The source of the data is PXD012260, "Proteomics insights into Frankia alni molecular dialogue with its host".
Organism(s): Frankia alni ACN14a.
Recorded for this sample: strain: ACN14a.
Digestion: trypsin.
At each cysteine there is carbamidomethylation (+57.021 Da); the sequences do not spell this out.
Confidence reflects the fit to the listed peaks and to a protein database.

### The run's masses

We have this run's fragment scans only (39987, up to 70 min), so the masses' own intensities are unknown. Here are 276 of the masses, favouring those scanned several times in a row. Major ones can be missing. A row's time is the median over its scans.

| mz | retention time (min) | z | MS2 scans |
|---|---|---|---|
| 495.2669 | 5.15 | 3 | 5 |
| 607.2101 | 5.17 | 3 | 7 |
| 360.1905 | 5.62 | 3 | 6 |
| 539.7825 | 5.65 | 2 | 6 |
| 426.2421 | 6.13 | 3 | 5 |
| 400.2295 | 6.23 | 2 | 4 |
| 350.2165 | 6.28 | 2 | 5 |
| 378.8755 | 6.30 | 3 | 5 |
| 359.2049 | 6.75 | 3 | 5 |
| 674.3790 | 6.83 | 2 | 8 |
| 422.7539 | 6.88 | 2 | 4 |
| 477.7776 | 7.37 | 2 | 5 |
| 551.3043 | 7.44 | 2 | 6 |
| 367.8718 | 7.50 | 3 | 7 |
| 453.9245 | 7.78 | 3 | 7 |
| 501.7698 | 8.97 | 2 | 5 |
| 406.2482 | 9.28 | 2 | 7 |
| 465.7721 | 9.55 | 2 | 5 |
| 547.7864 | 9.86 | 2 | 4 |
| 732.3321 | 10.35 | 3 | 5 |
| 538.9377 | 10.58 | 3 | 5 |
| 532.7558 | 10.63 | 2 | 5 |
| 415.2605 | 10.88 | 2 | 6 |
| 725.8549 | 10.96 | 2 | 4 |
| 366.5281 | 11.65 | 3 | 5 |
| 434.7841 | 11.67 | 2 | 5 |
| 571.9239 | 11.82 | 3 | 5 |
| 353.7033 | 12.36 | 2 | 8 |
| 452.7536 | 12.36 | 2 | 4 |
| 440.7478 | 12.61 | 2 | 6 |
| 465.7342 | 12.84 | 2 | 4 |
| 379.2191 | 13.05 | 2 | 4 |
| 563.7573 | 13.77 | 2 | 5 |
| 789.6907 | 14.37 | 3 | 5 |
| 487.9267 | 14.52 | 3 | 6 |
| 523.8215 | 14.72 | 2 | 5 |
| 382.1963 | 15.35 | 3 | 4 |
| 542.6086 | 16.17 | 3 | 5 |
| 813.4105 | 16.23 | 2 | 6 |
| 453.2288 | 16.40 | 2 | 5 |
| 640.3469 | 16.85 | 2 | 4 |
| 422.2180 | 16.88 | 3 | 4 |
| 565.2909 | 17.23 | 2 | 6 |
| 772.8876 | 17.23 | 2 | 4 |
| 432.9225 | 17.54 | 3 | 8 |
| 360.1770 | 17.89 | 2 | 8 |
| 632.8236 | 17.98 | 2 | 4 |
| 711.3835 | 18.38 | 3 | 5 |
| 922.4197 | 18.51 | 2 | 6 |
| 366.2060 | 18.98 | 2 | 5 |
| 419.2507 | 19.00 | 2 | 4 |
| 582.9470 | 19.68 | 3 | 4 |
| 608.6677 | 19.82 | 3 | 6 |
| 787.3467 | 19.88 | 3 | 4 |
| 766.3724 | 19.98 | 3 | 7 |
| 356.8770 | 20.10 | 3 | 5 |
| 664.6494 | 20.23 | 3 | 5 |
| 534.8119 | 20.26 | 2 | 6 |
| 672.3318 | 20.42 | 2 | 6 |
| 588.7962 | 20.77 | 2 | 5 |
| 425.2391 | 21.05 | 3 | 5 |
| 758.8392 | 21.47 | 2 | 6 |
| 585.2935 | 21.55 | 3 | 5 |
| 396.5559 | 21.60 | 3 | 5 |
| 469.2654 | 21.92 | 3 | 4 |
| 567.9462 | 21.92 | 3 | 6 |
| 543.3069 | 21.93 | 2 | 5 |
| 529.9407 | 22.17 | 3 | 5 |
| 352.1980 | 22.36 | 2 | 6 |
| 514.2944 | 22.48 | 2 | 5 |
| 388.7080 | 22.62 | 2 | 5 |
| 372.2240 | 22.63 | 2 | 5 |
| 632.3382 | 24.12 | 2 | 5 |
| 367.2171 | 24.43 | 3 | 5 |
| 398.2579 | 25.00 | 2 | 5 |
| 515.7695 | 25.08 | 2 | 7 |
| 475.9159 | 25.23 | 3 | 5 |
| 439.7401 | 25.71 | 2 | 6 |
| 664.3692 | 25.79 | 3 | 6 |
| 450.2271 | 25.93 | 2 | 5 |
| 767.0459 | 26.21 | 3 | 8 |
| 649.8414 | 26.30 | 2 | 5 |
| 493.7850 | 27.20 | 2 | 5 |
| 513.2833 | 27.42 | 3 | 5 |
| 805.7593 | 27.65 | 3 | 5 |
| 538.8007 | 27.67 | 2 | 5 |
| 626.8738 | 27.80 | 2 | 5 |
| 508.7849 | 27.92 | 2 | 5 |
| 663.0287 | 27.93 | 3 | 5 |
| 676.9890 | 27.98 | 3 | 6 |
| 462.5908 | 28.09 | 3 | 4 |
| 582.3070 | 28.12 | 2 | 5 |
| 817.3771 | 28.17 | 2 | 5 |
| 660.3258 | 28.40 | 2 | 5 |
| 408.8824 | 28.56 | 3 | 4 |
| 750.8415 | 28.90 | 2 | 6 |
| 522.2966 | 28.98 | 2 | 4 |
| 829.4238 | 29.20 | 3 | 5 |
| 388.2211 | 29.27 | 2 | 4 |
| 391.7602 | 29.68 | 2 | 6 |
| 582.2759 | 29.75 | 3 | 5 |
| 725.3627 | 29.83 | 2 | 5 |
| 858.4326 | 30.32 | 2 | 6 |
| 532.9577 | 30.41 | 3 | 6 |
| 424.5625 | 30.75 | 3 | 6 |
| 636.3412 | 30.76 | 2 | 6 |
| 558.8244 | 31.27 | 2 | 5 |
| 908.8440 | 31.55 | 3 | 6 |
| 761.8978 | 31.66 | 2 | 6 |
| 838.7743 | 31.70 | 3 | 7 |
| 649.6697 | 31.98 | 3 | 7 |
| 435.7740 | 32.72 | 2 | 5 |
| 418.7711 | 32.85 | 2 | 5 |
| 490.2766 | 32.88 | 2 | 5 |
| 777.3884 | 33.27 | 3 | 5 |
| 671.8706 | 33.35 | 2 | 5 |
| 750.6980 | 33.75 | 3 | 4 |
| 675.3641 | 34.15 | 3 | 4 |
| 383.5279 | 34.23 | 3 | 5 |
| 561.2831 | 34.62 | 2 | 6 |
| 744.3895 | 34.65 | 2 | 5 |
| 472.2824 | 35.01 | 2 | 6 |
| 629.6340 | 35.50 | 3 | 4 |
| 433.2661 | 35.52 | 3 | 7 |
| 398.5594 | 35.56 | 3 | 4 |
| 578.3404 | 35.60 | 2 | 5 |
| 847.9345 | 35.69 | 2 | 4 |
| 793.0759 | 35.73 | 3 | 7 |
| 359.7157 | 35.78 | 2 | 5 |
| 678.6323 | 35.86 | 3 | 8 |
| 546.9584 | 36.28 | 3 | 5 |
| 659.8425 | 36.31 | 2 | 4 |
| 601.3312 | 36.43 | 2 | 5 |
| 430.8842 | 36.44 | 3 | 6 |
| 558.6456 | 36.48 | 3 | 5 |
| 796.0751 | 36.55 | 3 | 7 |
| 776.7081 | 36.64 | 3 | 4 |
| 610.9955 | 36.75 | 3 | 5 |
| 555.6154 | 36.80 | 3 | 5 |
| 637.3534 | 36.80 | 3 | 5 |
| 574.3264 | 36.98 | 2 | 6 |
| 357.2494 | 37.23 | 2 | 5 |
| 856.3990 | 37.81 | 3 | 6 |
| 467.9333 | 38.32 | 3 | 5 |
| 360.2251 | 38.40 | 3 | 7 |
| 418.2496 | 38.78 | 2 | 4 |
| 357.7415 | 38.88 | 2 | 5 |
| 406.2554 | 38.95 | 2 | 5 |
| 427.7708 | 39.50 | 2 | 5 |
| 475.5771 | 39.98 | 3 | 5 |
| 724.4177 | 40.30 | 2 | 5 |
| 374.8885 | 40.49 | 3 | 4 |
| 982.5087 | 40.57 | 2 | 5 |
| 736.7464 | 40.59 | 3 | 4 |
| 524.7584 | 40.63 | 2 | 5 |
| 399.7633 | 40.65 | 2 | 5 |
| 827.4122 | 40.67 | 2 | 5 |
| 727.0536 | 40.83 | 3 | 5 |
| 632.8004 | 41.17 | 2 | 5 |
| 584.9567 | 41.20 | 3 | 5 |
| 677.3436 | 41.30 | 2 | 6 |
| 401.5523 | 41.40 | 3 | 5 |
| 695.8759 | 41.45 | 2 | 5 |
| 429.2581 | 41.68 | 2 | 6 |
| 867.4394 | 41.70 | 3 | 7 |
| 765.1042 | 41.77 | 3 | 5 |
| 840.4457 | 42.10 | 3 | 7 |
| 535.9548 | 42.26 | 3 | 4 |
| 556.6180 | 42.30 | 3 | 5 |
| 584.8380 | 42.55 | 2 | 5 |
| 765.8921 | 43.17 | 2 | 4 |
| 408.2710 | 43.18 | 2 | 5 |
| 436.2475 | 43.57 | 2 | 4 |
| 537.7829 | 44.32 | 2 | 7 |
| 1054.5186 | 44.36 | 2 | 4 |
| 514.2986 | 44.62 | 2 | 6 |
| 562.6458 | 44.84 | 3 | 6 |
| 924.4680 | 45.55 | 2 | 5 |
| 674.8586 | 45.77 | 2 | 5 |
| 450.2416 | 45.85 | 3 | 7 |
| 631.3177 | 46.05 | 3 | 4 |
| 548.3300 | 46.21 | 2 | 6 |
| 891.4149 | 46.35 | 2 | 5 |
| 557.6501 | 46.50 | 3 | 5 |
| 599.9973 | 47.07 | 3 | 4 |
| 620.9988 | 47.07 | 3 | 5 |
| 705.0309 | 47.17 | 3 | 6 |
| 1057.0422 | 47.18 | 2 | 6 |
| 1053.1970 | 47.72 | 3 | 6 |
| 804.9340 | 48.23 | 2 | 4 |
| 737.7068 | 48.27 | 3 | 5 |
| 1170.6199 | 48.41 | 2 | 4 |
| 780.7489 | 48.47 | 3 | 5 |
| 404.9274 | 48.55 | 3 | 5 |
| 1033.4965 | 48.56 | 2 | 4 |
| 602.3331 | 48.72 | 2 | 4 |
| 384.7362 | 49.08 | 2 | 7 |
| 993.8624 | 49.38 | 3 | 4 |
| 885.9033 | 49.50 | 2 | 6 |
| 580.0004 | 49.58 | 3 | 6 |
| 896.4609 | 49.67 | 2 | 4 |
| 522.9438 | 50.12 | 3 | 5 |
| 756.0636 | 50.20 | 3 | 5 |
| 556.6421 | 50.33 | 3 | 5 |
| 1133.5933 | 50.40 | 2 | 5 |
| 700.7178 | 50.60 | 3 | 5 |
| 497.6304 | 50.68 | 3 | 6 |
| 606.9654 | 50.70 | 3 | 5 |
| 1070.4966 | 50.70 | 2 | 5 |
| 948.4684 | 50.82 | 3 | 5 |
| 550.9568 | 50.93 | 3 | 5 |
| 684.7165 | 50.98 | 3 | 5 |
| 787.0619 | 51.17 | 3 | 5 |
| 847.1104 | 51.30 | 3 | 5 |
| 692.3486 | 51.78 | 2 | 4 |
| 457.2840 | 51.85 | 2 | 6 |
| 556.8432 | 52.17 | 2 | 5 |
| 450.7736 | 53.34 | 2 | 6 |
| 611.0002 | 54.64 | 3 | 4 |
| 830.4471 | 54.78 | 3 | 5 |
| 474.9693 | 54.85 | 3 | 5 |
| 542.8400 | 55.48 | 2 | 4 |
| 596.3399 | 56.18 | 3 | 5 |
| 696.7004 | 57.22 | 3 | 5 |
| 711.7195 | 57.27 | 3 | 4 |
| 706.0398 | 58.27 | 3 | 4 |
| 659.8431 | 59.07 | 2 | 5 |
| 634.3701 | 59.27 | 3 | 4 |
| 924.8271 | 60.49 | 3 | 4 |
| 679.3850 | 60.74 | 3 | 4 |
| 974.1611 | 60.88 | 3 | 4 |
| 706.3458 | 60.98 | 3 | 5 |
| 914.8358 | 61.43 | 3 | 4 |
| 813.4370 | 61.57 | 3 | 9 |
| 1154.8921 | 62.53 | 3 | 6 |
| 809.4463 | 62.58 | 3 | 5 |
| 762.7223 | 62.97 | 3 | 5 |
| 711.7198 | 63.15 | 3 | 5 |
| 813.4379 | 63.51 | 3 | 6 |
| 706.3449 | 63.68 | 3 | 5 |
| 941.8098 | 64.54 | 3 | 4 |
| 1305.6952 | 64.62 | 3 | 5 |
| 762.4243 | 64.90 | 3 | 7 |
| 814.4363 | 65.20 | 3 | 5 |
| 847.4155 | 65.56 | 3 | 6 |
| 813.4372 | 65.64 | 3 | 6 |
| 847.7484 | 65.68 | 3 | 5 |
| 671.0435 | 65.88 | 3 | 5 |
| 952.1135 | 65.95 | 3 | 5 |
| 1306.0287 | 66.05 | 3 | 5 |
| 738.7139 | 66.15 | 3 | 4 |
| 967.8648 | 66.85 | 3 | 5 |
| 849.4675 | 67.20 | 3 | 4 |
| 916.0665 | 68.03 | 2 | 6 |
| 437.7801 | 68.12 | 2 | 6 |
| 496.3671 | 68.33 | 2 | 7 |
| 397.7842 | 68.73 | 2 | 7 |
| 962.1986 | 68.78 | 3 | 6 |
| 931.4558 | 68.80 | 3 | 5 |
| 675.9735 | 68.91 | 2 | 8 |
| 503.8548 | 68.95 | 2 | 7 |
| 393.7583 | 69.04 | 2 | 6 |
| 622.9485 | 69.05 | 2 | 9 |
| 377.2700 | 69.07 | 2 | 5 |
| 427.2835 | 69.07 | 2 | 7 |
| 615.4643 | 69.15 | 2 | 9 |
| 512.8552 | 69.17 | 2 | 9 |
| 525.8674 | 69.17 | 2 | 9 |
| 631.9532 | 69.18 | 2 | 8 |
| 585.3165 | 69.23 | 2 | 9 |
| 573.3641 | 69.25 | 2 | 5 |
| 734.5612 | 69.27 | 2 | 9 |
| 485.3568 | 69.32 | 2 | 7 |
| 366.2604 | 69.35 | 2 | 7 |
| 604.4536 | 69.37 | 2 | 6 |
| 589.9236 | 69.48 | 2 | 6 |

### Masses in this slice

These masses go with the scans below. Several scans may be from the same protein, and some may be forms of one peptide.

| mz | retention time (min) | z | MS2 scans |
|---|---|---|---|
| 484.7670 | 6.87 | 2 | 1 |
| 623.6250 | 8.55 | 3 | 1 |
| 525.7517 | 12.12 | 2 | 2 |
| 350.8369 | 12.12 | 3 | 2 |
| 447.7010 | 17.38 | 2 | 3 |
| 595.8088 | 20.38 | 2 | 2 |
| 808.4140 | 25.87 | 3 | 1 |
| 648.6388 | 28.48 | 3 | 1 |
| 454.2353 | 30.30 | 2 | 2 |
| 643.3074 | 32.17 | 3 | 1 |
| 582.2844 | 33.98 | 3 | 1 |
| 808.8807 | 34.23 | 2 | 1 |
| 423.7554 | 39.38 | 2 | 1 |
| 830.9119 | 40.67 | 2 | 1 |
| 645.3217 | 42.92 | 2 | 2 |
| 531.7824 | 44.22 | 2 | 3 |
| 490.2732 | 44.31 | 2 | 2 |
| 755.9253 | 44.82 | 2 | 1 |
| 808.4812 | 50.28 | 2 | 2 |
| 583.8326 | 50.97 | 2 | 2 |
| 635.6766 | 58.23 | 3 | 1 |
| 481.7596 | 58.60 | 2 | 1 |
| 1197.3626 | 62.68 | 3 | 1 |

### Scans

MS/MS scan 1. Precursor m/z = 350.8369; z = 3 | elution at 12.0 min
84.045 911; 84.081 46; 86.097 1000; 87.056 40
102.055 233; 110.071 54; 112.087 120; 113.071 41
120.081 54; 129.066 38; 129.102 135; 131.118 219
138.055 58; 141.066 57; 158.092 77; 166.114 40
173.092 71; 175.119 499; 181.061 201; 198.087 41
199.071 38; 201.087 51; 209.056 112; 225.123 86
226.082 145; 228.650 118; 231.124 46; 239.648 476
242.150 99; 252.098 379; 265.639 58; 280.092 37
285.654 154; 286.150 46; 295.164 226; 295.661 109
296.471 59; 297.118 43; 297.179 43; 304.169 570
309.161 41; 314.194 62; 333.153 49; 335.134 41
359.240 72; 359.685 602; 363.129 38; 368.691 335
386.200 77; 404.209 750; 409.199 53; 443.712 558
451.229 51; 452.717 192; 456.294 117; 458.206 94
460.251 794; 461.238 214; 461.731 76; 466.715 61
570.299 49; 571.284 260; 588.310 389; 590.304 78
Likeliest peptide: ENAEEFRR
Reliability: firm, 99%
Runners-up: none in contention
From: Uncharacterized protein (FRAAL2211, Q0RNM6)
Labelled peaks: 84.045 imm E-18 | 87.056 imm N | 102.055 a1 | 112.087 imm R-17 | 120.081 imm F | 158.092 y1-17 | 166.114 y2^2+ | 175.119 y1 | 226.082 b2-18 | 239.648 y3^2+ | 295.164 y4-18^2+ | 297.118 b3-18 | 304.169 y4^2+ | 314.194 y2-17 | 359.685 y5-18^2+ | 368.691 y5^2+ | 404.209 y6^2+ | 452.717 y7-17^2+ | 590.304 y4-17

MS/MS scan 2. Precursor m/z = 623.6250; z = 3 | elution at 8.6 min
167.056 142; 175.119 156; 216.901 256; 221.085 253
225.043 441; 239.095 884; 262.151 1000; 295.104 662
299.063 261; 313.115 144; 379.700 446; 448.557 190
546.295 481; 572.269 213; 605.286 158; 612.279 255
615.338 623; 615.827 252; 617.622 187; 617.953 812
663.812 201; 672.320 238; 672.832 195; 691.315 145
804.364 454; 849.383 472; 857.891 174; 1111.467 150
Likeliest peptide: GPGAQDAENRDRNPESR
Reliability: good, 90%
Runners-up: none in contention
From: non-specific serine/threonine protein kinase (FRAAL0755, Q0RSN4)
Labelled peaks: 175.119 y1 | 262.151 y2 | 379.700 y6^2+ | 572.269 y15^3+ | 617.622 precursor-18^3+ | 617.953 precursor-17^3+ | 663.812 y11-17^2+ | 672.320 y11^2+ | 691.315 b13^2+ | 804.364 b15^2+ | 849.383 y15-17^2+ | 857.891 y15^2+ | 1111.467 b11

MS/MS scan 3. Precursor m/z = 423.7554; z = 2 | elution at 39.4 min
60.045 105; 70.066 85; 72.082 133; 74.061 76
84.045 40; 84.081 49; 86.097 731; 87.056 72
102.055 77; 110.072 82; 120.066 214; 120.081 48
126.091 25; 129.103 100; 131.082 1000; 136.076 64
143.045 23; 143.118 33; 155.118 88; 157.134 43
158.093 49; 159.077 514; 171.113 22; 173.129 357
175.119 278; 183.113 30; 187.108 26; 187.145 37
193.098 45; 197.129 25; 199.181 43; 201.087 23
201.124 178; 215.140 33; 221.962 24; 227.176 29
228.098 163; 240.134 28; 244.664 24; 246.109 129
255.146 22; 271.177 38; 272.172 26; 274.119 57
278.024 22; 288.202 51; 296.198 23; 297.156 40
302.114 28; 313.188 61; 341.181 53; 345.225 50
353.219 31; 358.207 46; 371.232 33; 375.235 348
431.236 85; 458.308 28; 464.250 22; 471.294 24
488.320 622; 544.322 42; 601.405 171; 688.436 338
Likeliest peptide: SASLLSIR
Reliability: firm, 99%
Runners-up: none in contention
From: Pseudouridine synthase (rluD, Q0RNM8)
Labelled peaks: 60.045 a1 | 86.097 imm L/I | 131.082 a2 | 158.093 y1-17 | 159.077 b2 | 173.129 SL-28 internal | 175.119 y1 | 183.113 SL-18 internal | 199.181 LL-28 internal | 201.124 SL internal | 227.176 LL internal | 228.098 b3-18 | 244.664 y4^2+ | 246.109 b3 | 271.177 y2-17 | 288.202 y2 | 341.181 b4-18 | 358.207 y3-17 | 371.232 y7-18^2+ | 375.235 y3 | 471.294 y4-17 | 488.320 y4 | 601.405 y5 | 688.436 y6

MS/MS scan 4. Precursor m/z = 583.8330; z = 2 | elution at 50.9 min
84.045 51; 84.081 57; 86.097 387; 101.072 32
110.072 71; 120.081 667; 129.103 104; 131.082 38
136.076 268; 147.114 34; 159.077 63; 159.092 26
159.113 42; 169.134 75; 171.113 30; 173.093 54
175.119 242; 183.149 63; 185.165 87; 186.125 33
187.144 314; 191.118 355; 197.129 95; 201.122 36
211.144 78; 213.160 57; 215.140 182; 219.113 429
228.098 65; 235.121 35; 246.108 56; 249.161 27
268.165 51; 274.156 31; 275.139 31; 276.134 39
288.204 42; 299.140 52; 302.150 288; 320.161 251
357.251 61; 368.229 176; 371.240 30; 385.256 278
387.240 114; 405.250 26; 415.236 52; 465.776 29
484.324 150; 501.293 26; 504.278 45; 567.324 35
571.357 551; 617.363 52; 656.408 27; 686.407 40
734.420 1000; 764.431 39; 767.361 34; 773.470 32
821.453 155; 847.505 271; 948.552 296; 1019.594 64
Likeliest peptide: FATLYSVPLR
Reliability: firm, 99%
Runners-up: none in contention
From: Uncharacterized protein (FRAAL6644, Q0RBB9)
Labelled peaks: 86.097 imm L/I | 120.081 imm F | 136.076 imm Y | 169.134 VP-28 internal | 173.093 AT internal | 175.119 y1 | 183.149 PL-28 internal | 187.144 TL-28 internal | 191.118 a2 | 197.129 VP internal | 211.144 PL internal | 215.140 TL internal | 219.113 b2 | 288.204 y2 | 302.150 b3-18 | 320.161 b3 | 368.229 y3-17 | 385.256 y3 | 415.236 b4-18 | 465.776 y8-18^2+ | 484.324 y4 | 501.293 y9-18^2+ | 571.357 y5 | 734.420 y6 | 847.505 y7 | 948.552 y8 | 1019.594 y9

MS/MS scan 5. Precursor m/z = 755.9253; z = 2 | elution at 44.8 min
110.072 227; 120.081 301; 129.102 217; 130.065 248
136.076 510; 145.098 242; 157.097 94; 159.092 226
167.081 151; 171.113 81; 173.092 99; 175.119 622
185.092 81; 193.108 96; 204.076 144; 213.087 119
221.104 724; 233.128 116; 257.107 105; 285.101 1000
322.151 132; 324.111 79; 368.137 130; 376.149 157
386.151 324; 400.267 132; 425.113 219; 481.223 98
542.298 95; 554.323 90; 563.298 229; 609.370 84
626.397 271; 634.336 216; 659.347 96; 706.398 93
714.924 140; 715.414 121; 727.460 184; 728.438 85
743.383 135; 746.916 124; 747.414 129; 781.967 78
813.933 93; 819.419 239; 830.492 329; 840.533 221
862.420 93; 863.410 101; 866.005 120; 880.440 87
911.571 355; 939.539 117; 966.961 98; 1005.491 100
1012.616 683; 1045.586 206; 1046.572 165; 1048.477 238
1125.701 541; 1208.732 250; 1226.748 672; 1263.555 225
Likeliest peptide: M[+15.9949]HTLTALTPLLQR
Reliability: firm, 99%
Runners-up: none in contention
From: Uncharacterized protein (FRAAL2211, Q0RNM6)
Labelled peaks: 110.072 imm H | 175.119 y1 | 221.104 b2-64 | 257.107 a2 | 285.101 b2 | 322.151 b3-64 | 368.137 b3-18 | 386.151 b3 | 481.223 b4-18 | 609.370 y5-17 | 626.397 y5 | 746.916 precursor-18^2+ | 747.414 precursor-17^2+ | 840.533 y7 | 911.571 y8 | 1012.616 y9 | 1125.701 y10 | 1208.732 y11-18 | 1226.748 y11
Probable co-eluting peptide: TAYTLRPDDDDWGQAGTMVR (3+), giving 173.092 b2 | 563.298 y5 | 634.336 y6 | 819.419 y8 | 1005.491 y9 | 1263.555 b11

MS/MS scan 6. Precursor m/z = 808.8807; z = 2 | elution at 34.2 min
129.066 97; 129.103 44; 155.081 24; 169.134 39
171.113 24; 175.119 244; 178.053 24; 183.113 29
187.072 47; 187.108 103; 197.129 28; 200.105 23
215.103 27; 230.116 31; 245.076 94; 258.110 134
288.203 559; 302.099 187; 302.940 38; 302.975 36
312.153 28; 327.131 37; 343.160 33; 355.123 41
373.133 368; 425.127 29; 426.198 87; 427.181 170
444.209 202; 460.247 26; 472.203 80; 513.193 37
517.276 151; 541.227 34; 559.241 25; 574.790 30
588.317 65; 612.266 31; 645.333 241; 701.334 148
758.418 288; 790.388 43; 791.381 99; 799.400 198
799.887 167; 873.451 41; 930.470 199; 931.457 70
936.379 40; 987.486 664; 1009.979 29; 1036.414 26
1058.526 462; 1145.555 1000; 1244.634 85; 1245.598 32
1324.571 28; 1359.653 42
Likeliest peptide: AGEDVSAGGDLGAGGDLR
Reliability: firm, 99%
Runners-up: none in contention
From: Pseudouridine synthase (rluD, Q0RNM8)
Labelled peaks: 129.066 b2 | 171.113 LG internal | 175.119 y1 | 187.072 GE internal | 187.108 VS internal | 215.103 DV internal | 230.116 a3 | 245.076 ED internal | 258.110 b3 | 288.203 y2 | 302.099 GED internal | 343.160 GGDL internal | 355.123 b4-18 | 373.133 b4 | 444.209 a5 | 460.247 y4 | 472.203 b5 | 517.276 y5 | 541.227 b6-18 | 559.241 b6 | 588.317 y6 | 612.266 b7-18 | 645.333 y7 | 758.418 y8 | 799.887 precursor-18^2+ | 873.451 y9 | 930.470 y10 | 987.486 y11 | 1058.526 y12 | 1145.555 y13 | 1244.634 y14 | 1359.653 y15

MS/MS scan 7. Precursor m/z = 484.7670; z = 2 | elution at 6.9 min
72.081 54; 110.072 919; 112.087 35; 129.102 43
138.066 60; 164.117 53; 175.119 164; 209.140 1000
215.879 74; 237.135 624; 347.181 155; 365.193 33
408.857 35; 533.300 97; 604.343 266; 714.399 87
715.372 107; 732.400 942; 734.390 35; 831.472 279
Likeliest peptide: HVQASTVAR
Reliability: firm, 99%
Runners-up: none in contention
From: non-specific serine/threonine protein kinase (FRAAL0755, Q0RSN4)
Labelled peaks: 72.081 imm V | 110.072 imm H | 112.087 imm R-17 | 175.119 y1 | 209.140 a2 | 237.135 b2 | 347.181 b3-18 | 365.193 b3 | 533.300 y5 | 604.343 y6 | 715.372 y7-17 | 732.400 y7 | 831.472 y8

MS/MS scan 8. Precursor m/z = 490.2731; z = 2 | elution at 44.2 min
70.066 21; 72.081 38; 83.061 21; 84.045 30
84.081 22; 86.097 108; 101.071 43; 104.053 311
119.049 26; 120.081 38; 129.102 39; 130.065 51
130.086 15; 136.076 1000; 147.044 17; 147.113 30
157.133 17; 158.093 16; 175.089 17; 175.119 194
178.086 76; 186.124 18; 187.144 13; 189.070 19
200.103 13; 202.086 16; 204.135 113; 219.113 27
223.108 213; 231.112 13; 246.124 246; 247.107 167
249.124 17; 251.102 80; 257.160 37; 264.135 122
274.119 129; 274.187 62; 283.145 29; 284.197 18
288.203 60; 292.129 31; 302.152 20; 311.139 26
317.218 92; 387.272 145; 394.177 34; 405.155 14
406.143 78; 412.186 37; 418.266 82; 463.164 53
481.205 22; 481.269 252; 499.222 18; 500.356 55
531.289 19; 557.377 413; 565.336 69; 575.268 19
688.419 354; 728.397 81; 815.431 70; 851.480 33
Likeliest peptide: QYMGLLVR
Reliability: firm, 99%
Runners-up: none in contention
From: Uncharacterized protein (FRAAL2211, Q0RNM6)
Labelled peaks: 72.081 imm V | 84.045 imm Q-17 | 86.097 imm L/I | 101.071 a1 | 104.053 imm M | 136.076 imm Y | 158.093 y1-17 | 175.119 y1 | 189.070 MG internal | 257.160 y2-17 | 264.135 a2 | 274.119 b2-18 | 274.187 y2 | 284.197 GLL internal | 292.129 b2 | 302.152 MGL internal | 387.272 y3 | 405.155 b3-18 | 406.143 b3-17 | 463.164 b4-17 | 481.269 precursor-18^2+ | 500.356 y4 | 557.377 y5 | 575.268 b5-18 | 688.419 y6 | 851.480 y7
Probable co-eluting peptide: YSYFTLGK (2+), giving 147.113 y1 | 204.135 y2 | 251.102 b2 | 317.218 y3 | 418.266 y4 | 565.336 y5 | 728.397 y6 | 815.431 y7

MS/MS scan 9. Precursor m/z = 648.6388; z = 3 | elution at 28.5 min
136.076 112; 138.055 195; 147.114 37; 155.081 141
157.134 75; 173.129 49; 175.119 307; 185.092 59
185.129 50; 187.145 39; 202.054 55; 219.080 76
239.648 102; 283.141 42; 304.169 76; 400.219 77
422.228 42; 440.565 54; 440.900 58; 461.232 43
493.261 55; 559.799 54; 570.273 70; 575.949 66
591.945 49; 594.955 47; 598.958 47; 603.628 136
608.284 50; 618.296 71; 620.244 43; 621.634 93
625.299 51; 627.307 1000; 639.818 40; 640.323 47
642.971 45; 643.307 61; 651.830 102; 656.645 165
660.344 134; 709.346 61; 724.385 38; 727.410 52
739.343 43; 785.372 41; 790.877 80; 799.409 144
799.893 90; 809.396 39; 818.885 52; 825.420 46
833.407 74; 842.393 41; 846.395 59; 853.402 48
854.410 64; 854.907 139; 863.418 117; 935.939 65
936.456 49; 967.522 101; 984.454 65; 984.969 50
Against scan 1, the neutral mass is about 893.41 Da heavier. The peaks in common include scan 1's y1, y3^2+ and y4^2+.
Likeliest peptide: AM[+15.9949]QYDLRENAEEFRR
Reliability: good, 90%
Runners-up: none in contention
From: Uncharacterized protein (FRAAL2211, Q0RNM6)
Labelled peaks: 136.076 imm Y | 155.081 b2-64 | 175.119 y1 | 219.080 b2 | 239.648 y3^2+ | 283.141 b3-64 | 304.169 y4^2+ | 461.232 y7^2+ | 575.949 y13^3+ | 627.307 precursor-64^3+ | 651.830 y10-17^2+ | 660.344 y10^2+ | 709.346 y11-17^2+ | 790.877 y12-17^2+ | 854.410 y13-18^2+ | 854.907 y13-17^2+ | 863.418 y13^2+

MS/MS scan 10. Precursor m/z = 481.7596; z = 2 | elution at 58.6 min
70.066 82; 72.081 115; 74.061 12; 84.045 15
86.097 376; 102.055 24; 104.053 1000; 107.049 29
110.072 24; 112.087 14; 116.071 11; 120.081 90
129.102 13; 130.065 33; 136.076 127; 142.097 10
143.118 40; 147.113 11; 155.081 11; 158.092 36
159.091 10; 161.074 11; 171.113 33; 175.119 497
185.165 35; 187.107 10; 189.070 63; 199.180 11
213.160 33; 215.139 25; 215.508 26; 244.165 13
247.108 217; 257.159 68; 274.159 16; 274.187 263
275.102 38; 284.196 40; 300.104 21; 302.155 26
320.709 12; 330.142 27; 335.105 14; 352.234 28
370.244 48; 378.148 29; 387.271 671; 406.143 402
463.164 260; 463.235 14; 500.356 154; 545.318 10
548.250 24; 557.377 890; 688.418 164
Relative to scan 8, this peptide measures about 17.03 Da lighter. The peaks in common include scan 8's y1, y2, y3, y4, y5 and y6. Shifted by that mass: scan 8's b2 to 275.102.
Likeliest peptide: [-17.0265]-QYMGLLVR
Reliability: firm, 99%
Runners-up: none in contention
From: Uncharacterized protein (FRAAL2211, Q0RNM6)
Labelled peaks: 72.081 imm V | 84.045 a1 | 86.097 imm L/I | 104.053 imm M | 112.087 imm R-17 | 136.076 imm Y | 143.118 GL-28 internal | 158.092 y1-17 | 161.074 MG-28 internal | 171.113 GL internal | 175.119 y1 | 185.165 LV-28 internal | 189.070 MG internal | 213.160 LV internal | 247.108 a2 | 257.159 y2-17 | 274.187 y2 | 275.102 b2 | 284.196 GLL internal | 302.155 MGL internal | 370.244 y3-17 | 378.148 a3 | 387.271 y3 | 406.143 b3 | 463.164 b4 | 500.356 y4 | 557.377 y5 | 688.418 y6

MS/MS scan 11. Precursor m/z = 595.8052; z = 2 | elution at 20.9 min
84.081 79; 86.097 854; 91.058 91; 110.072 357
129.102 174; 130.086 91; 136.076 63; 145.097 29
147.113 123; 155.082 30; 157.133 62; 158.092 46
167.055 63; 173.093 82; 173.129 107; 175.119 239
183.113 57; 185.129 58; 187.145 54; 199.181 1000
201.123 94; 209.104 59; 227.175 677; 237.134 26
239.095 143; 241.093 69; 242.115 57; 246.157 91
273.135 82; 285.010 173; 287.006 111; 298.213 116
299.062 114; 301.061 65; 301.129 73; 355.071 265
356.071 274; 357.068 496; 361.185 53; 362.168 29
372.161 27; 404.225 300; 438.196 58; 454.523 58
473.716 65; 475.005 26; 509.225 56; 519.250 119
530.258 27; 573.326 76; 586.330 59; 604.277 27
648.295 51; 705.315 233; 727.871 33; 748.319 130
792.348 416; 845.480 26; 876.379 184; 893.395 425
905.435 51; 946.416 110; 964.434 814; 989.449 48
Likeliest peptide: LLATSGEDGTAR
Reliability: firm, 99%
Runners-up: none in contention
From: non-specific serine/threonine protein kinase (FRAAL4598, Q0RGZ5)
Labelled peaks: 86.097 imm L/I | 145.097 AT-28 internal | 155.082 AT-18 internal | 157.133 LA-28 internal | 158.092 y1-17 | 173.093 AT internal | 175.119 y1 | 185.129 LA internal | 199.181 a2 | 227.175 b2 | 246.157 y2 | 298.213 b3 | 404.225 y4 | 438.196 y9-18^2+ | 473.716 y10-18^2+ | 519.250 y5 | 530.258 y11-18^2+ | 648.295 y6 | 705.315 y7 | 792.348 y8 | 893.395 y9 | 946.416 y10-18 | 964.434 y10

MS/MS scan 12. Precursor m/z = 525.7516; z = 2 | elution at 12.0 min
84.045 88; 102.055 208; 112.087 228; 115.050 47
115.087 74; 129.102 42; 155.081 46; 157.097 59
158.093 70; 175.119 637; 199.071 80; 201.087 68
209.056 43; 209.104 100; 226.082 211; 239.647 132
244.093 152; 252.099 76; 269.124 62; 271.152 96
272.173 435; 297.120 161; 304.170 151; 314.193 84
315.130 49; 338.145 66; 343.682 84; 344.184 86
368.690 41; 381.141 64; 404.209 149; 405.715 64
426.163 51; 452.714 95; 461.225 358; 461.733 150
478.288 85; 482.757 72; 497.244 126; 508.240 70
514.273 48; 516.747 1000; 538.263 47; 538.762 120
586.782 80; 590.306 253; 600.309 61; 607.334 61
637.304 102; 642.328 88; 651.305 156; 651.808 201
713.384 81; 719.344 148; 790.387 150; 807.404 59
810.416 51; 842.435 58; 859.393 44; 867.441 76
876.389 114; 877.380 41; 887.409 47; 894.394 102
Same neutral mass as scan 1, at another charge and at about the same time. Shared peaks include scan 1's y1, y4^2+, y5^2+ and y6^2+.
Likeliest peptide: ENAEEFRR
Reliability: firm, 99%
Runners-up: none in contention
From: Uncharacterized protein (FRAAL2211, Q0RNM6)
Labelled peaks: 84.045 imm E-18 | 102.055 a1 | 112.087 imm R-17 | 158.093 y1-17 | 175.119 y1 | 201.087 AE internal | 226.082 b2-18 | 244.093 b2 | 297.120 b3-18 | 304.170 y4^2+ | 314.193 y2-17 | 315.130 b3 | 368.690 y5^2+ | 404.209 y6^2+ | 426.163 b4-18 | 452.714 y7-17^2+ | 461.225 y7^2+ | 478.288 y3 | 516.747 precursor-18^2+ | 590.306 y4-17 | 607.334 y4 | 719.344 y5-17 | 790.387 y6-17 | 807.404 y6 | 876.389 b7
Probable co-eluting peptide: SPGPAGAGGPGAR (2+), giving 514.273 y6 | 538.263 b7 | 642.328 y8 | 810.416 y10 | 867.441 y11

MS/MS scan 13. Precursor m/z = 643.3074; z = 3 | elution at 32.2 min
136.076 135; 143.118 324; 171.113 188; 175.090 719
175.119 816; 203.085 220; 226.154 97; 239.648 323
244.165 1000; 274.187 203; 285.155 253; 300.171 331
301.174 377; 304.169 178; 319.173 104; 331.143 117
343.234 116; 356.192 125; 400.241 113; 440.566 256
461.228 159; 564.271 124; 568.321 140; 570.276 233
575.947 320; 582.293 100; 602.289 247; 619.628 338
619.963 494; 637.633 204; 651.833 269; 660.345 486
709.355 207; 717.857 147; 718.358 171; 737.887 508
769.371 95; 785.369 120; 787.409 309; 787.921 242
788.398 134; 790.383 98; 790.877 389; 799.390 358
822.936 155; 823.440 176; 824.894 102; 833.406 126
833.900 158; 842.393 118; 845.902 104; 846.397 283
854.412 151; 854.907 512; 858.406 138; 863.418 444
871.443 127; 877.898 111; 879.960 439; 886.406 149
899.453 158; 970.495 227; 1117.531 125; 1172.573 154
Relative to scan 9, the neutral mass is about 15.99 Da lighter. The peaks in common include that scan's y1, y3^2+, y4^2+, y7^2+, y10^2+, y13^2+ and y13^3+. Moved by the same mass: that scan's b2 to 203.085.
Likeliest peptide: AMQYDLRENAEEFRR
Reliability: firm, 99%
Runners-up: none in contention
From: Uncharacterized protein (FRAAL2211, Q0RNM6)
Labelled peaks: 136.076 imm Y | 175.090 a2 | 175.119 y1 | 203.085 b2 | 239.648 y3^2+ | 304.169 y4^2+ | 331.143 b3 | 461.228 y7^2+ | 575.947 y13^3+ | 619.628 y14^3+ | 619.963 y14^3+ isotope | 637.633 precursor-17^3+ | 651.833 y10-17^2+ | 660.345 y10^2+ | 717.857 y11^2+ | 718.358 y5-18 | 790.383 y6-17 | 790.877 y12-17^2+ | 799.390 y12^2+ | 854.412 y13-18^2+ | 854.907 y13-17^2+ | 863.418 y13^2+

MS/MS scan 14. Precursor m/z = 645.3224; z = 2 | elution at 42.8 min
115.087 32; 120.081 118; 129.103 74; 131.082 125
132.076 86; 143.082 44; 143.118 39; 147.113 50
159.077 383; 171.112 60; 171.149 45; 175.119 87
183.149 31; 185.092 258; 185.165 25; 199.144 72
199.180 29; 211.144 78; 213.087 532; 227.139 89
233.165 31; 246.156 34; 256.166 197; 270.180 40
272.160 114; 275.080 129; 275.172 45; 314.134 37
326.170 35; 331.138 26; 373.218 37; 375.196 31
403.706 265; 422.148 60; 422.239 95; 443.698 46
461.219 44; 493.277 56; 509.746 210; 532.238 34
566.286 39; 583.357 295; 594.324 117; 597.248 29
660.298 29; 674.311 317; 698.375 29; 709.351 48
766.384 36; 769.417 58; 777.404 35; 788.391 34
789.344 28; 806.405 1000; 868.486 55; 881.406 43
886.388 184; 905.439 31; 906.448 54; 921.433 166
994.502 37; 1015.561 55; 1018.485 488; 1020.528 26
Likeliest peptide: SALPDPDTAFGAK
Reliability: firm, 99%
Runners-up: none in contention
From: Uncharacterized protein (FRAAL6644, Q0RBB9)
Labelled peaks: 120.081 imm F | 129.103 y1-18 | 131.082 a2 | 147.113 y1 | 159.077 b2 | 183.149 LP-28 internal | 185.092 PD-28 internal | 211.144 LP internal | 213.087 PD internal | 272.160 b3 | 275.172 y3 | 314.134 PDT internal | 326.170 LPD internal | 403.706 y8^2+ | 422.239 y4 | 461.219 y9^2+ | 493.277 y5 | 509.746 y10^2+ | 532.238 PDTAF internal | 566.286 y11^2+ | 594.324 y6 | 597.248 PDPDTA internal | 709.351 y7 | 788.391 y8-18 | 806.405 y8 | 921.433 y9 | 1018.485 y10

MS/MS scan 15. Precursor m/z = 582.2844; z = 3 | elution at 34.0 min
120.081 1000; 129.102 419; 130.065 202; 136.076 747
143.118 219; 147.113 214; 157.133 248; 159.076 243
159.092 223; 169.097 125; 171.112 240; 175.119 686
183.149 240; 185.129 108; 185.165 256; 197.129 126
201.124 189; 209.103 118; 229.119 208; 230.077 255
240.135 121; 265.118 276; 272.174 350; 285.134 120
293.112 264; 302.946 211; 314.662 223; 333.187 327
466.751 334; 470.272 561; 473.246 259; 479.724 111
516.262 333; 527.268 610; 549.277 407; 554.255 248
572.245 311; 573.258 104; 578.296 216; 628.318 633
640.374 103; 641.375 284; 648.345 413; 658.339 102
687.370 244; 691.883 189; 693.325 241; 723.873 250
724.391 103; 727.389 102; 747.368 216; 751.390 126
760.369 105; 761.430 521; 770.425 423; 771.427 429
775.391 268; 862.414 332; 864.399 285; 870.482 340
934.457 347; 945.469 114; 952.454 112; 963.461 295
Likeliest peptide: GEFHTPLTSFTGHTGR
Reliability: firm, 99%
Runners-up: none in contention
From: non-specific serine/threonine protein kinase (FRAAL4598, Q0RGZ5)
Labelled peaks: 120.081 imm F | 159.076 a2 | 175.119 y1 | 314.662 y6^2+ | 333.187 y3 | 527.268 y5 | 572.245 b5 | 578.296 y11-18^2+ | 628.318 y6 | 775.391 y7 | 862.414 y8 | 952.454 b9-18 | 963.461 y9

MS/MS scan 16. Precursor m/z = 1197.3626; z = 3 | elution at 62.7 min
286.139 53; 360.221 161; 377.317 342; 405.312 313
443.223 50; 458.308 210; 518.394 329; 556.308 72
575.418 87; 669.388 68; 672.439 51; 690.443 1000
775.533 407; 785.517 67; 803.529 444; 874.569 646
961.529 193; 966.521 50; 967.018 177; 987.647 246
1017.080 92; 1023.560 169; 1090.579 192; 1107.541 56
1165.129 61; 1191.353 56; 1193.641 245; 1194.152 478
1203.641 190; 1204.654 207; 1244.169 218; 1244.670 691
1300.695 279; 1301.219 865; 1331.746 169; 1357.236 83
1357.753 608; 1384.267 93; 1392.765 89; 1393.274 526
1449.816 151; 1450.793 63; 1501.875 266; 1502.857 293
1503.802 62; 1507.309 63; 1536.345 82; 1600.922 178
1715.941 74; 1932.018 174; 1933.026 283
Likeliest peptide: not identified

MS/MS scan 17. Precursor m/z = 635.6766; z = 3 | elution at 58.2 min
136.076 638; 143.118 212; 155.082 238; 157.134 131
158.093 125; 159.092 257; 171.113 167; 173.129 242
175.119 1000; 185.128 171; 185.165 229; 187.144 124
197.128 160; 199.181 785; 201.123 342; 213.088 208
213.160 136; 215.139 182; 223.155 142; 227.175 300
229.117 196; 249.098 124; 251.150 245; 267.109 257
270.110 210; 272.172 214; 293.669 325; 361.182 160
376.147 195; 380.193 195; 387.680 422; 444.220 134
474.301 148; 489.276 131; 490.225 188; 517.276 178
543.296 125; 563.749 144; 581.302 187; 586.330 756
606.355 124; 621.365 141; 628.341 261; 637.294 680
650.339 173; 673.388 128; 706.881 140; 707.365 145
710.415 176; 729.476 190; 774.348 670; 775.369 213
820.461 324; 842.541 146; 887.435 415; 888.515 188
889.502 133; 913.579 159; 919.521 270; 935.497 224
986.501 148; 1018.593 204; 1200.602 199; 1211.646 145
Likeliest peptide: LLEHLVDVVLHFEGER
Reliability: firm, 99%
Runners-up: none in contention
From: DNA repair protein RadA (radA, Q0RBN3)
Labelled peaks: 158.093 y1-17 | 175.119 y1 | 185.165 LV-28 internal | 199.181 a2 | 213.160 LV internal | 223.155 HL-28 internal | 227.175 b2 | 249.098 EH-18 internal | 251.150 HL internal | 267.109 EH internal | 361.182 y3 | 380.193 LEH internal | 387.680 y6^2+ | 444.220 y7^2+ | 490.225 y4 | 517.276 y13^3+ | 543.296 y9^2+ | 606.355 b5 | 637.294 y5 | 650.339 y11^2+ | 706.881 y12^2+ | 774.348 y6 | 820.461 b7 | 887.435 y7 | 919.521 b8 | 986.501 y8 | 1018.593 b9 | 1200.602 y10

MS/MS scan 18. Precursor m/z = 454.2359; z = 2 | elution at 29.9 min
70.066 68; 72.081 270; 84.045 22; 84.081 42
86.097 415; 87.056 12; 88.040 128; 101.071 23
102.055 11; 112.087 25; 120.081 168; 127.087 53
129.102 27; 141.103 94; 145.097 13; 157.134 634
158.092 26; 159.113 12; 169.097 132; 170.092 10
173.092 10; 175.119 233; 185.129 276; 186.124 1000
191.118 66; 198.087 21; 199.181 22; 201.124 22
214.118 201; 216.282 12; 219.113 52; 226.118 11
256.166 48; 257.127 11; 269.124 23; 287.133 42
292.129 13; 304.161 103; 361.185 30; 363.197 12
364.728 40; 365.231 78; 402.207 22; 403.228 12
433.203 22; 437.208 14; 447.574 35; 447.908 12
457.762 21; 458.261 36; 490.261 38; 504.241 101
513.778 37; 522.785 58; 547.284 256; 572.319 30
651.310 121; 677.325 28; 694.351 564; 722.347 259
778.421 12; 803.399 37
Likeliest peptide: NVFGSVER
Reliability: firm, 99%
Runners-up: none in contention
From: Uncharacterized protein (FRAAL6644, Q0RBB9)
Labelled peaks: 72.081 imm V | 84.045 imm E-18 | 87.056 a1 | 102.055 imm E | 112.087 imm R-17 | 120.081 imm F | 158.092 y1-17 | 175.119 y1 | 186.124 a2 | 214.118 b2 | 287.133 y2-17 | 292.129 FGS internal | 304.161 y2 | 361.185 b3 | 403.228 y3 | 490.261 y4 | 547.284 y5 | 677.325 y6-17 | 694.351 y6
Probable co-eluting peptide: AIAFAEER (2+), giving 185.129 b2 | 256.166 b3 | 433.203 y3 | 504.241 y4 | 651.310 y5 | 722.347 y6

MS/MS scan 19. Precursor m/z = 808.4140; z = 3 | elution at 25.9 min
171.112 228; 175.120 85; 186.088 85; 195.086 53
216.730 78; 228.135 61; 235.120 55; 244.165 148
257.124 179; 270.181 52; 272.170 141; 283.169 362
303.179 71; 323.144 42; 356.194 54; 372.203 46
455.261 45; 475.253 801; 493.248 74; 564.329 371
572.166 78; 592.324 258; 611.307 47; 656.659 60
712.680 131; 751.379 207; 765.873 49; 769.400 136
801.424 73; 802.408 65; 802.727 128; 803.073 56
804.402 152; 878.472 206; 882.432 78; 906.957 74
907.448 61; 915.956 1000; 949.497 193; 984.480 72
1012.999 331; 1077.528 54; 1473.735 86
Likeliest peptide: AVVQGHPDPLSGTVDAPTDRHPR picked at isotope +1
Reliability: firm, 99%
Runners-up: none in contention
From: Pseudouridine synthase (rluD, Q0RNM8)
Labelled peaks: 171.112 b2 | 175.120 y1 | 186.088 QG internal | 195.086 GH internal | 228.135 VQ internal | 235.120 HP internal | 270.181 b3 | 272.170 y2 | 283.169 y4^2+ | 323.144 QGH internal | 455.261 b5 | 475.253 y8^2+ | 564.329 a6 | 592.324 b6 | 751.379 y21^3+ | 802.408 precursor-17^3+ | 804.402 b8 | 878.472 y7 | 906.957 y17-18^2+ | 907.448 y17-17^2+ | 915.956 y17^2+ | 949.497 y8 | 984.480 y18^2+ | 1012.999 y19^2+ | 1473.735 b15

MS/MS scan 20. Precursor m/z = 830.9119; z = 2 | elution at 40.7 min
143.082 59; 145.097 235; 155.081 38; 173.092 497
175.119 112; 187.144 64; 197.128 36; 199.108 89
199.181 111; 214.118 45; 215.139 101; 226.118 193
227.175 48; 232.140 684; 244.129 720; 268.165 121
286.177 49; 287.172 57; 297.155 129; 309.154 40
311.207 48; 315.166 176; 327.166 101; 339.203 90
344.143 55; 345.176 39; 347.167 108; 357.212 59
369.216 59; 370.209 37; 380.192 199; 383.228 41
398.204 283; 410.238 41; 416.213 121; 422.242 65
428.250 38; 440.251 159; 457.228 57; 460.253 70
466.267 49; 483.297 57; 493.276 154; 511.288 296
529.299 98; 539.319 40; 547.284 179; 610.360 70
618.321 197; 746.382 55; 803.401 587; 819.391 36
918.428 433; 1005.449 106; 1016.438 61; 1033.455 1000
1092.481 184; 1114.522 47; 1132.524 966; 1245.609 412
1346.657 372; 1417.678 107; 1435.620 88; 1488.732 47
Likeliest peptide: TAAATLVDDGQASLDGR
Reliability: firm, 99%
Runners-up: none in contention
From: Pseudouridine synthase (rluD, Q0RNM8)
Labelled peaks: 143.082 AA internal | 145.097 a2 | 155.081 b2-18 | 173.092 b2 | 175.119 y1 | 187.144 TL-28 internal | 197.128 TL-18 internal | 214.118 AAA internal | 215.139 TL internal | 226.118 b3-18 | 232.140 y2 | 244.129 b3 | 268.165 ATL-18 internal | 286.177 ATL internal | 287.172 a4 | 297.155 b4-18 | 315.166 b4 | 347.167 y3 | 357.212 AATL internal | 398.204 b5-18 | 416.213 b5 | 460.253 y4 | 511.288 b6-18 | 529.299 b6 | 547.284 y5 | 610.360 b7-18 | 618.321 y6 | 746.382 y7 | 803.401 y8 | 918.428 y9 | 1033.455 y10 | 1132.524 y11 | 1245.609 y12 | 1346.657 y13 | 1488.732 y15

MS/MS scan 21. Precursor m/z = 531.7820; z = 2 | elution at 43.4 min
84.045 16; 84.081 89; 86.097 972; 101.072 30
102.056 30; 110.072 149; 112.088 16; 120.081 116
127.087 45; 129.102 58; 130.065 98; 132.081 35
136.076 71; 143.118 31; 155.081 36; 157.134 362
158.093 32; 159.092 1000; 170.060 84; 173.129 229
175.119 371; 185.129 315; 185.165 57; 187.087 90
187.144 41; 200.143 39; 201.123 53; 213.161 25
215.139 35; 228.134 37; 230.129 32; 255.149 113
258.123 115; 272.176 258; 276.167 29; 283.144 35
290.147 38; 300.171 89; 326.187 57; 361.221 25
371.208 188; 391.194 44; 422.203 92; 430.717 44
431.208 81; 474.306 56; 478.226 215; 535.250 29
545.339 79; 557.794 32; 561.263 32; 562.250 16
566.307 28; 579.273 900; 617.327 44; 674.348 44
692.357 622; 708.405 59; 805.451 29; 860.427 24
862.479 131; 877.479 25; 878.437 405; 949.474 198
Likeliest peptide: IAWLTSTDR
Reliability: firm, 99%
Runners-up: none in contention
From: Uncharacterized protein (FRAAL6644, Q0RBB9)
Labelled peaks: 86.097 imm L/I | 112.088 imm R-17 | 157.134 a2 | 158.093 y1-17 | 159.092 imm W | 175.119 y1 | 185.129 b2 | 187.144 LT-28 internal | 215.139 LT internal | 230.129 AW-28 internal | 258.123 AW internal | 272.176 WL-28 internal | 290.147 y2 | 300.171 WL internal | 371.208 b3 | 391.194 y3 | 430.717 y7-18^2+ | 431.208 y7-17^2+ | 478.226 y4 | 561.263 y5-18 | 562.250 y5-17 | 579.273 y5 | 674.348 y6-18 | 692.357 y6 | 860.427 y7-18 | 878.437 y7 | 949.474 y8

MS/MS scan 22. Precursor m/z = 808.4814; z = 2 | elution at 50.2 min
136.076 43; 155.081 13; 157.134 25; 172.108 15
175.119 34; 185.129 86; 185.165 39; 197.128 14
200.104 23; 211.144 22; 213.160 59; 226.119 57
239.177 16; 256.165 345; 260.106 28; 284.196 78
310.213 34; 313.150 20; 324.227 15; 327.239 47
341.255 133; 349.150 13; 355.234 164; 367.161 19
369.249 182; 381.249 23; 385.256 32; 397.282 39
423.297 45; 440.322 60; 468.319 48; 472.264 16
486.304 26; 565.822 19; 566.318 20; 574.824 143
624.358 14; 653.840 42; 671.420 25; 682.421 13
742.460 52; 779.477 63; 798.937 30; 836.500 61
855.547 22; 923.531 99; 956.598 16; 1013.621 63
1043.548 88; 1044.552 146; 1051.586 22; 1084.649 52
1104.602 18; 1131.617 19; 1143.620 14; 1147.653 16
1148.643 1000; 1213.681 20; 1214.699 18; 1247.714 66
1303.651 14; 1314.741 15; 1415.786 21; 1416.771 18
Likeliest peptide: LAALVPQSGPPVTPLR
Reliability: firm, 99%
Runners-up: none in contention
From: Uncharacterized protein (FRAAL2211, Q0RNM6)
Labelled peaks: 155.081 GP internal | 157.134 a2 | 175.119 y1 | 185.129 b2 | 185.165 LV-28 internal | 197.128 VP internal | 211.144 PL internal | 213.160 LV internal | 226.119 PQ internal | 256.165 b3 | 284.196 ALV internal | 310.213 LVP internal | 313.150 PQS internal | 341.255 a4 | 355.234 AALV internal | 369.249 b4 | 381.249 ALVP internal | 385.256 y3 | 440.322 a5 | 468.319 b5 | 486.304 y4 | 565.822 y11-18^2+ | 566.318 y11-17^2+ | 574.824 y11^2+ | 624.358 y12^2+ | 682.421 y6 | 779.477 y7 | 836.500 y8 | 923.531 y9 | 1051.586 y10 | 1131.617 y11-17 | 1148.643 y11 | 1247.714 y12
Probable co-eluting peptide: QATTEAGTIAGLNVLR (2+), giving 200.104 b2 | 671.420 y6 | 742.460 y7 | 855.547 y8 | 1084.649 y11 | 1314.741 y13 | 1415.786 y14

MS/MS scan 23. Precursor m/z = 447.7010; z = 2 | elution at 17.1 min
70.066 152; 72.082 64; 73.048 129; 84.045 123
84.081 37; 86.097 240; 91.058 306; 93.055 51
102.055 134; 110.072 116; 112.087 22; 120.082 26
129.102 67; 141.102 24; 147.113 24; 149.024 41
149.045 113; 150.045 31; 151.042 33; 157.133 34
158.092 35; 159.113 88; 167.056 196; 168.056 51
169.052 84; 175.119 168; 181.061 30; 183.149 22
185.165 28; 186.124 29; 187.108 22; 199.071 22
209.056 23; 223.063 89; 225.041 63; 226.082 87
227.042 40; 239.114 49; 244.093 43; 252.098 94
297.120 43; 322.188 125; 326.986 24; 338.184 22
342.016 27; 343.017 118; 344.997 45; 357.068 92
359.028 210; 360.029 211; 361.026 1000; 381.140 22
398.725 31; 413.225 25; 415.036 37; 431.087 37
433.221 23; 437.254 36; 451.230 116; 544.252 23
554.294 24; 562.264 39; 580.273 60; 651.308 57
Compared with scan 12, the neutral mass is about 156.10 Da lighter. Shared peaks include scan 12's b2 and y1. Moved by the same mass: that scan's y3 to 322.188 (y2 here), y4 to 451.230 (y3 here), y6 to 651.308 (y5 here).
Likeliest peptide: ENAEEFR
Reliability: firm, 99%
Runners-up: none in contention
From: Uncharacterized protein (FRAAL2211, Q0RNM6)
Labelled peaks: 84.045 imm E-18 | 102.055 a1 | 112.087 imm R-17 | 120.082 imm F | 158.092 y1-17 | 175.119 y1 | 226.082 b2-18 | 244.093 b2 | 297.120 b3-18 | 322.188 y2 | 433.221 y3-18 | 451.230 y3 | 562.264 y4-18 | 580.273 y4 | 651.308 y5

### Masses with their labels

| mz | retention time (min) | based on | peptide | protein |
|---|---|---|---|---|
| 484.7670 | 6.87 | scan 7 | HVQASTVAR | non-specific serine/threonine protein kinase (Q0RSN4) |
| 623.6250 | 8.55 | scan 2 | GPGAQDAENRDRNPESR | non-specific serine/threonine protein kinase (Q0RSN4) |
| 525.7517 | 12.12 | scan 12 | ENAEEFRR | Uncharacterized protein (Q0RNM6) |
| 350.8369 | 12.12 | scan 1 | ENAEEFRR | Uncharacterized protein (Q0RNM6) |
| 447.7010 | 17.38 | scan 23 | ENAEEFR | Uncharacterized protein (Q0RNM6) |
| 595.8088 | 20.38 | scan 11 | LLATSGEDGTAR | non-specific serine/threonine protein kinase (Q0RGZ5) |
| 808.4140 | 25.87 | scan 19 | AVVQGHPDPLSGTVDAPTDRHPR picked at isotope +1 | rluD |
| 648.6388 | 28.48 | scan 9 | AM[+15.9949]QYDLRENAEEFRR | Uncharacterized protein (Q0RNM6) |
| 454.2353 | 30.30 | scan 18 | NVFGSVER | Uncharacterized protein (Q0RBB9) |
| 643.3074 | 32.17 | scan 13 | AMQYDLRENAEEFRR | Uncharacterized protein (Q0RNM6) |
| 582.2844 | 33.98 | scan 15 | GEFHTPLTSFTGHTGR | non-specific serine/threonine protein kinase (Q0RGZ5) |
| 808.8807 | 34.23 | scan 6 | AGEDVSAGGDLGAGGDLR | rluD |
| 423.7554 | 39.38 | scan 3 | SASLLSIR | rluD |
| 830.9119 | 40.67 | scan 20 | TAAATLVDDGQASLDGR | rluD |
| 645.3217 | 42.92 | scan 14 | SALPDPDTAFGAK | Uncharacterized protein (Q0RBB9) |
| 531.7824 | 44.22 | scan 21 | IAWLTSTDR | Uncharacterized protein (Q0RBB9) |
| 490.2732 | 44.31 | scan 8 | QYMGLLVR | Uncharacterized protein (Q0RNM6) |
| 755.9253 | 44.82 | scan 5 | M[+15.9949]HTLTALTPLLQR | Uncharacterized protein (Q0RNM6) |
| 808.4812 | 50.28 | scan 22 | LAALVPQSGPPVTPLR | Uncharacterized protein (Q0RNM6) |
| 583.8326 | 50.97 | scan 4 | FATLYSVPLR | Uncharacterized protein (Q0RBB9) |
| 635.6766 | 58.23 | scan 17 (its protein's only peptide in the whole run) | LLEHLVDVVLHFEGER | radA (rests on one peptide) |
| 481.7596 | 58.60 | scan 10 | [-17.0265]-QYMGLLVR | Uncharacterized protein (Q0RNM6) |
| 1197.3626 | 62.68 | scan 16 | not assigned | - |

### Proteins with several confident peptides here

- Scans 1, 5, 8, 9, 10, 12, 13, 22 and 23: 6 peptides of Uncharacterized protein (FRAAL2211, Q0RNM6). These scans cover residues 67-79 and 164-202 of its 214 residues.
- Scans 2 and 7: 2 peptides of non-specific serine/threonine protein kinase (FRAAL0755, Q0RSN4). These scans cover residues 69-77 and 320-336 of its 617 residues.
- Scans 3, 6, 19 and 20: 4 peptides of Pseudouridine synthase (rluD, Q0RNM8). These scans cover residues 4-21, 47-63, 190-212 and 238-245 of its 325 residues.
- Scans 4, 14, 18 and 21: 4 peptides of Uncharacterized protein (FRAAL6644, Q0RBB9). These scans cover residues 2-14, 24-32 and 117-134 of its 143 residues.
- Scans 11 and 15: 2 peptides of non-specific serine/threonine protein kinase (FRAAL4598, Q0RGZ5). These scans cover residues 651-666 and 681-692 of its 869 residues.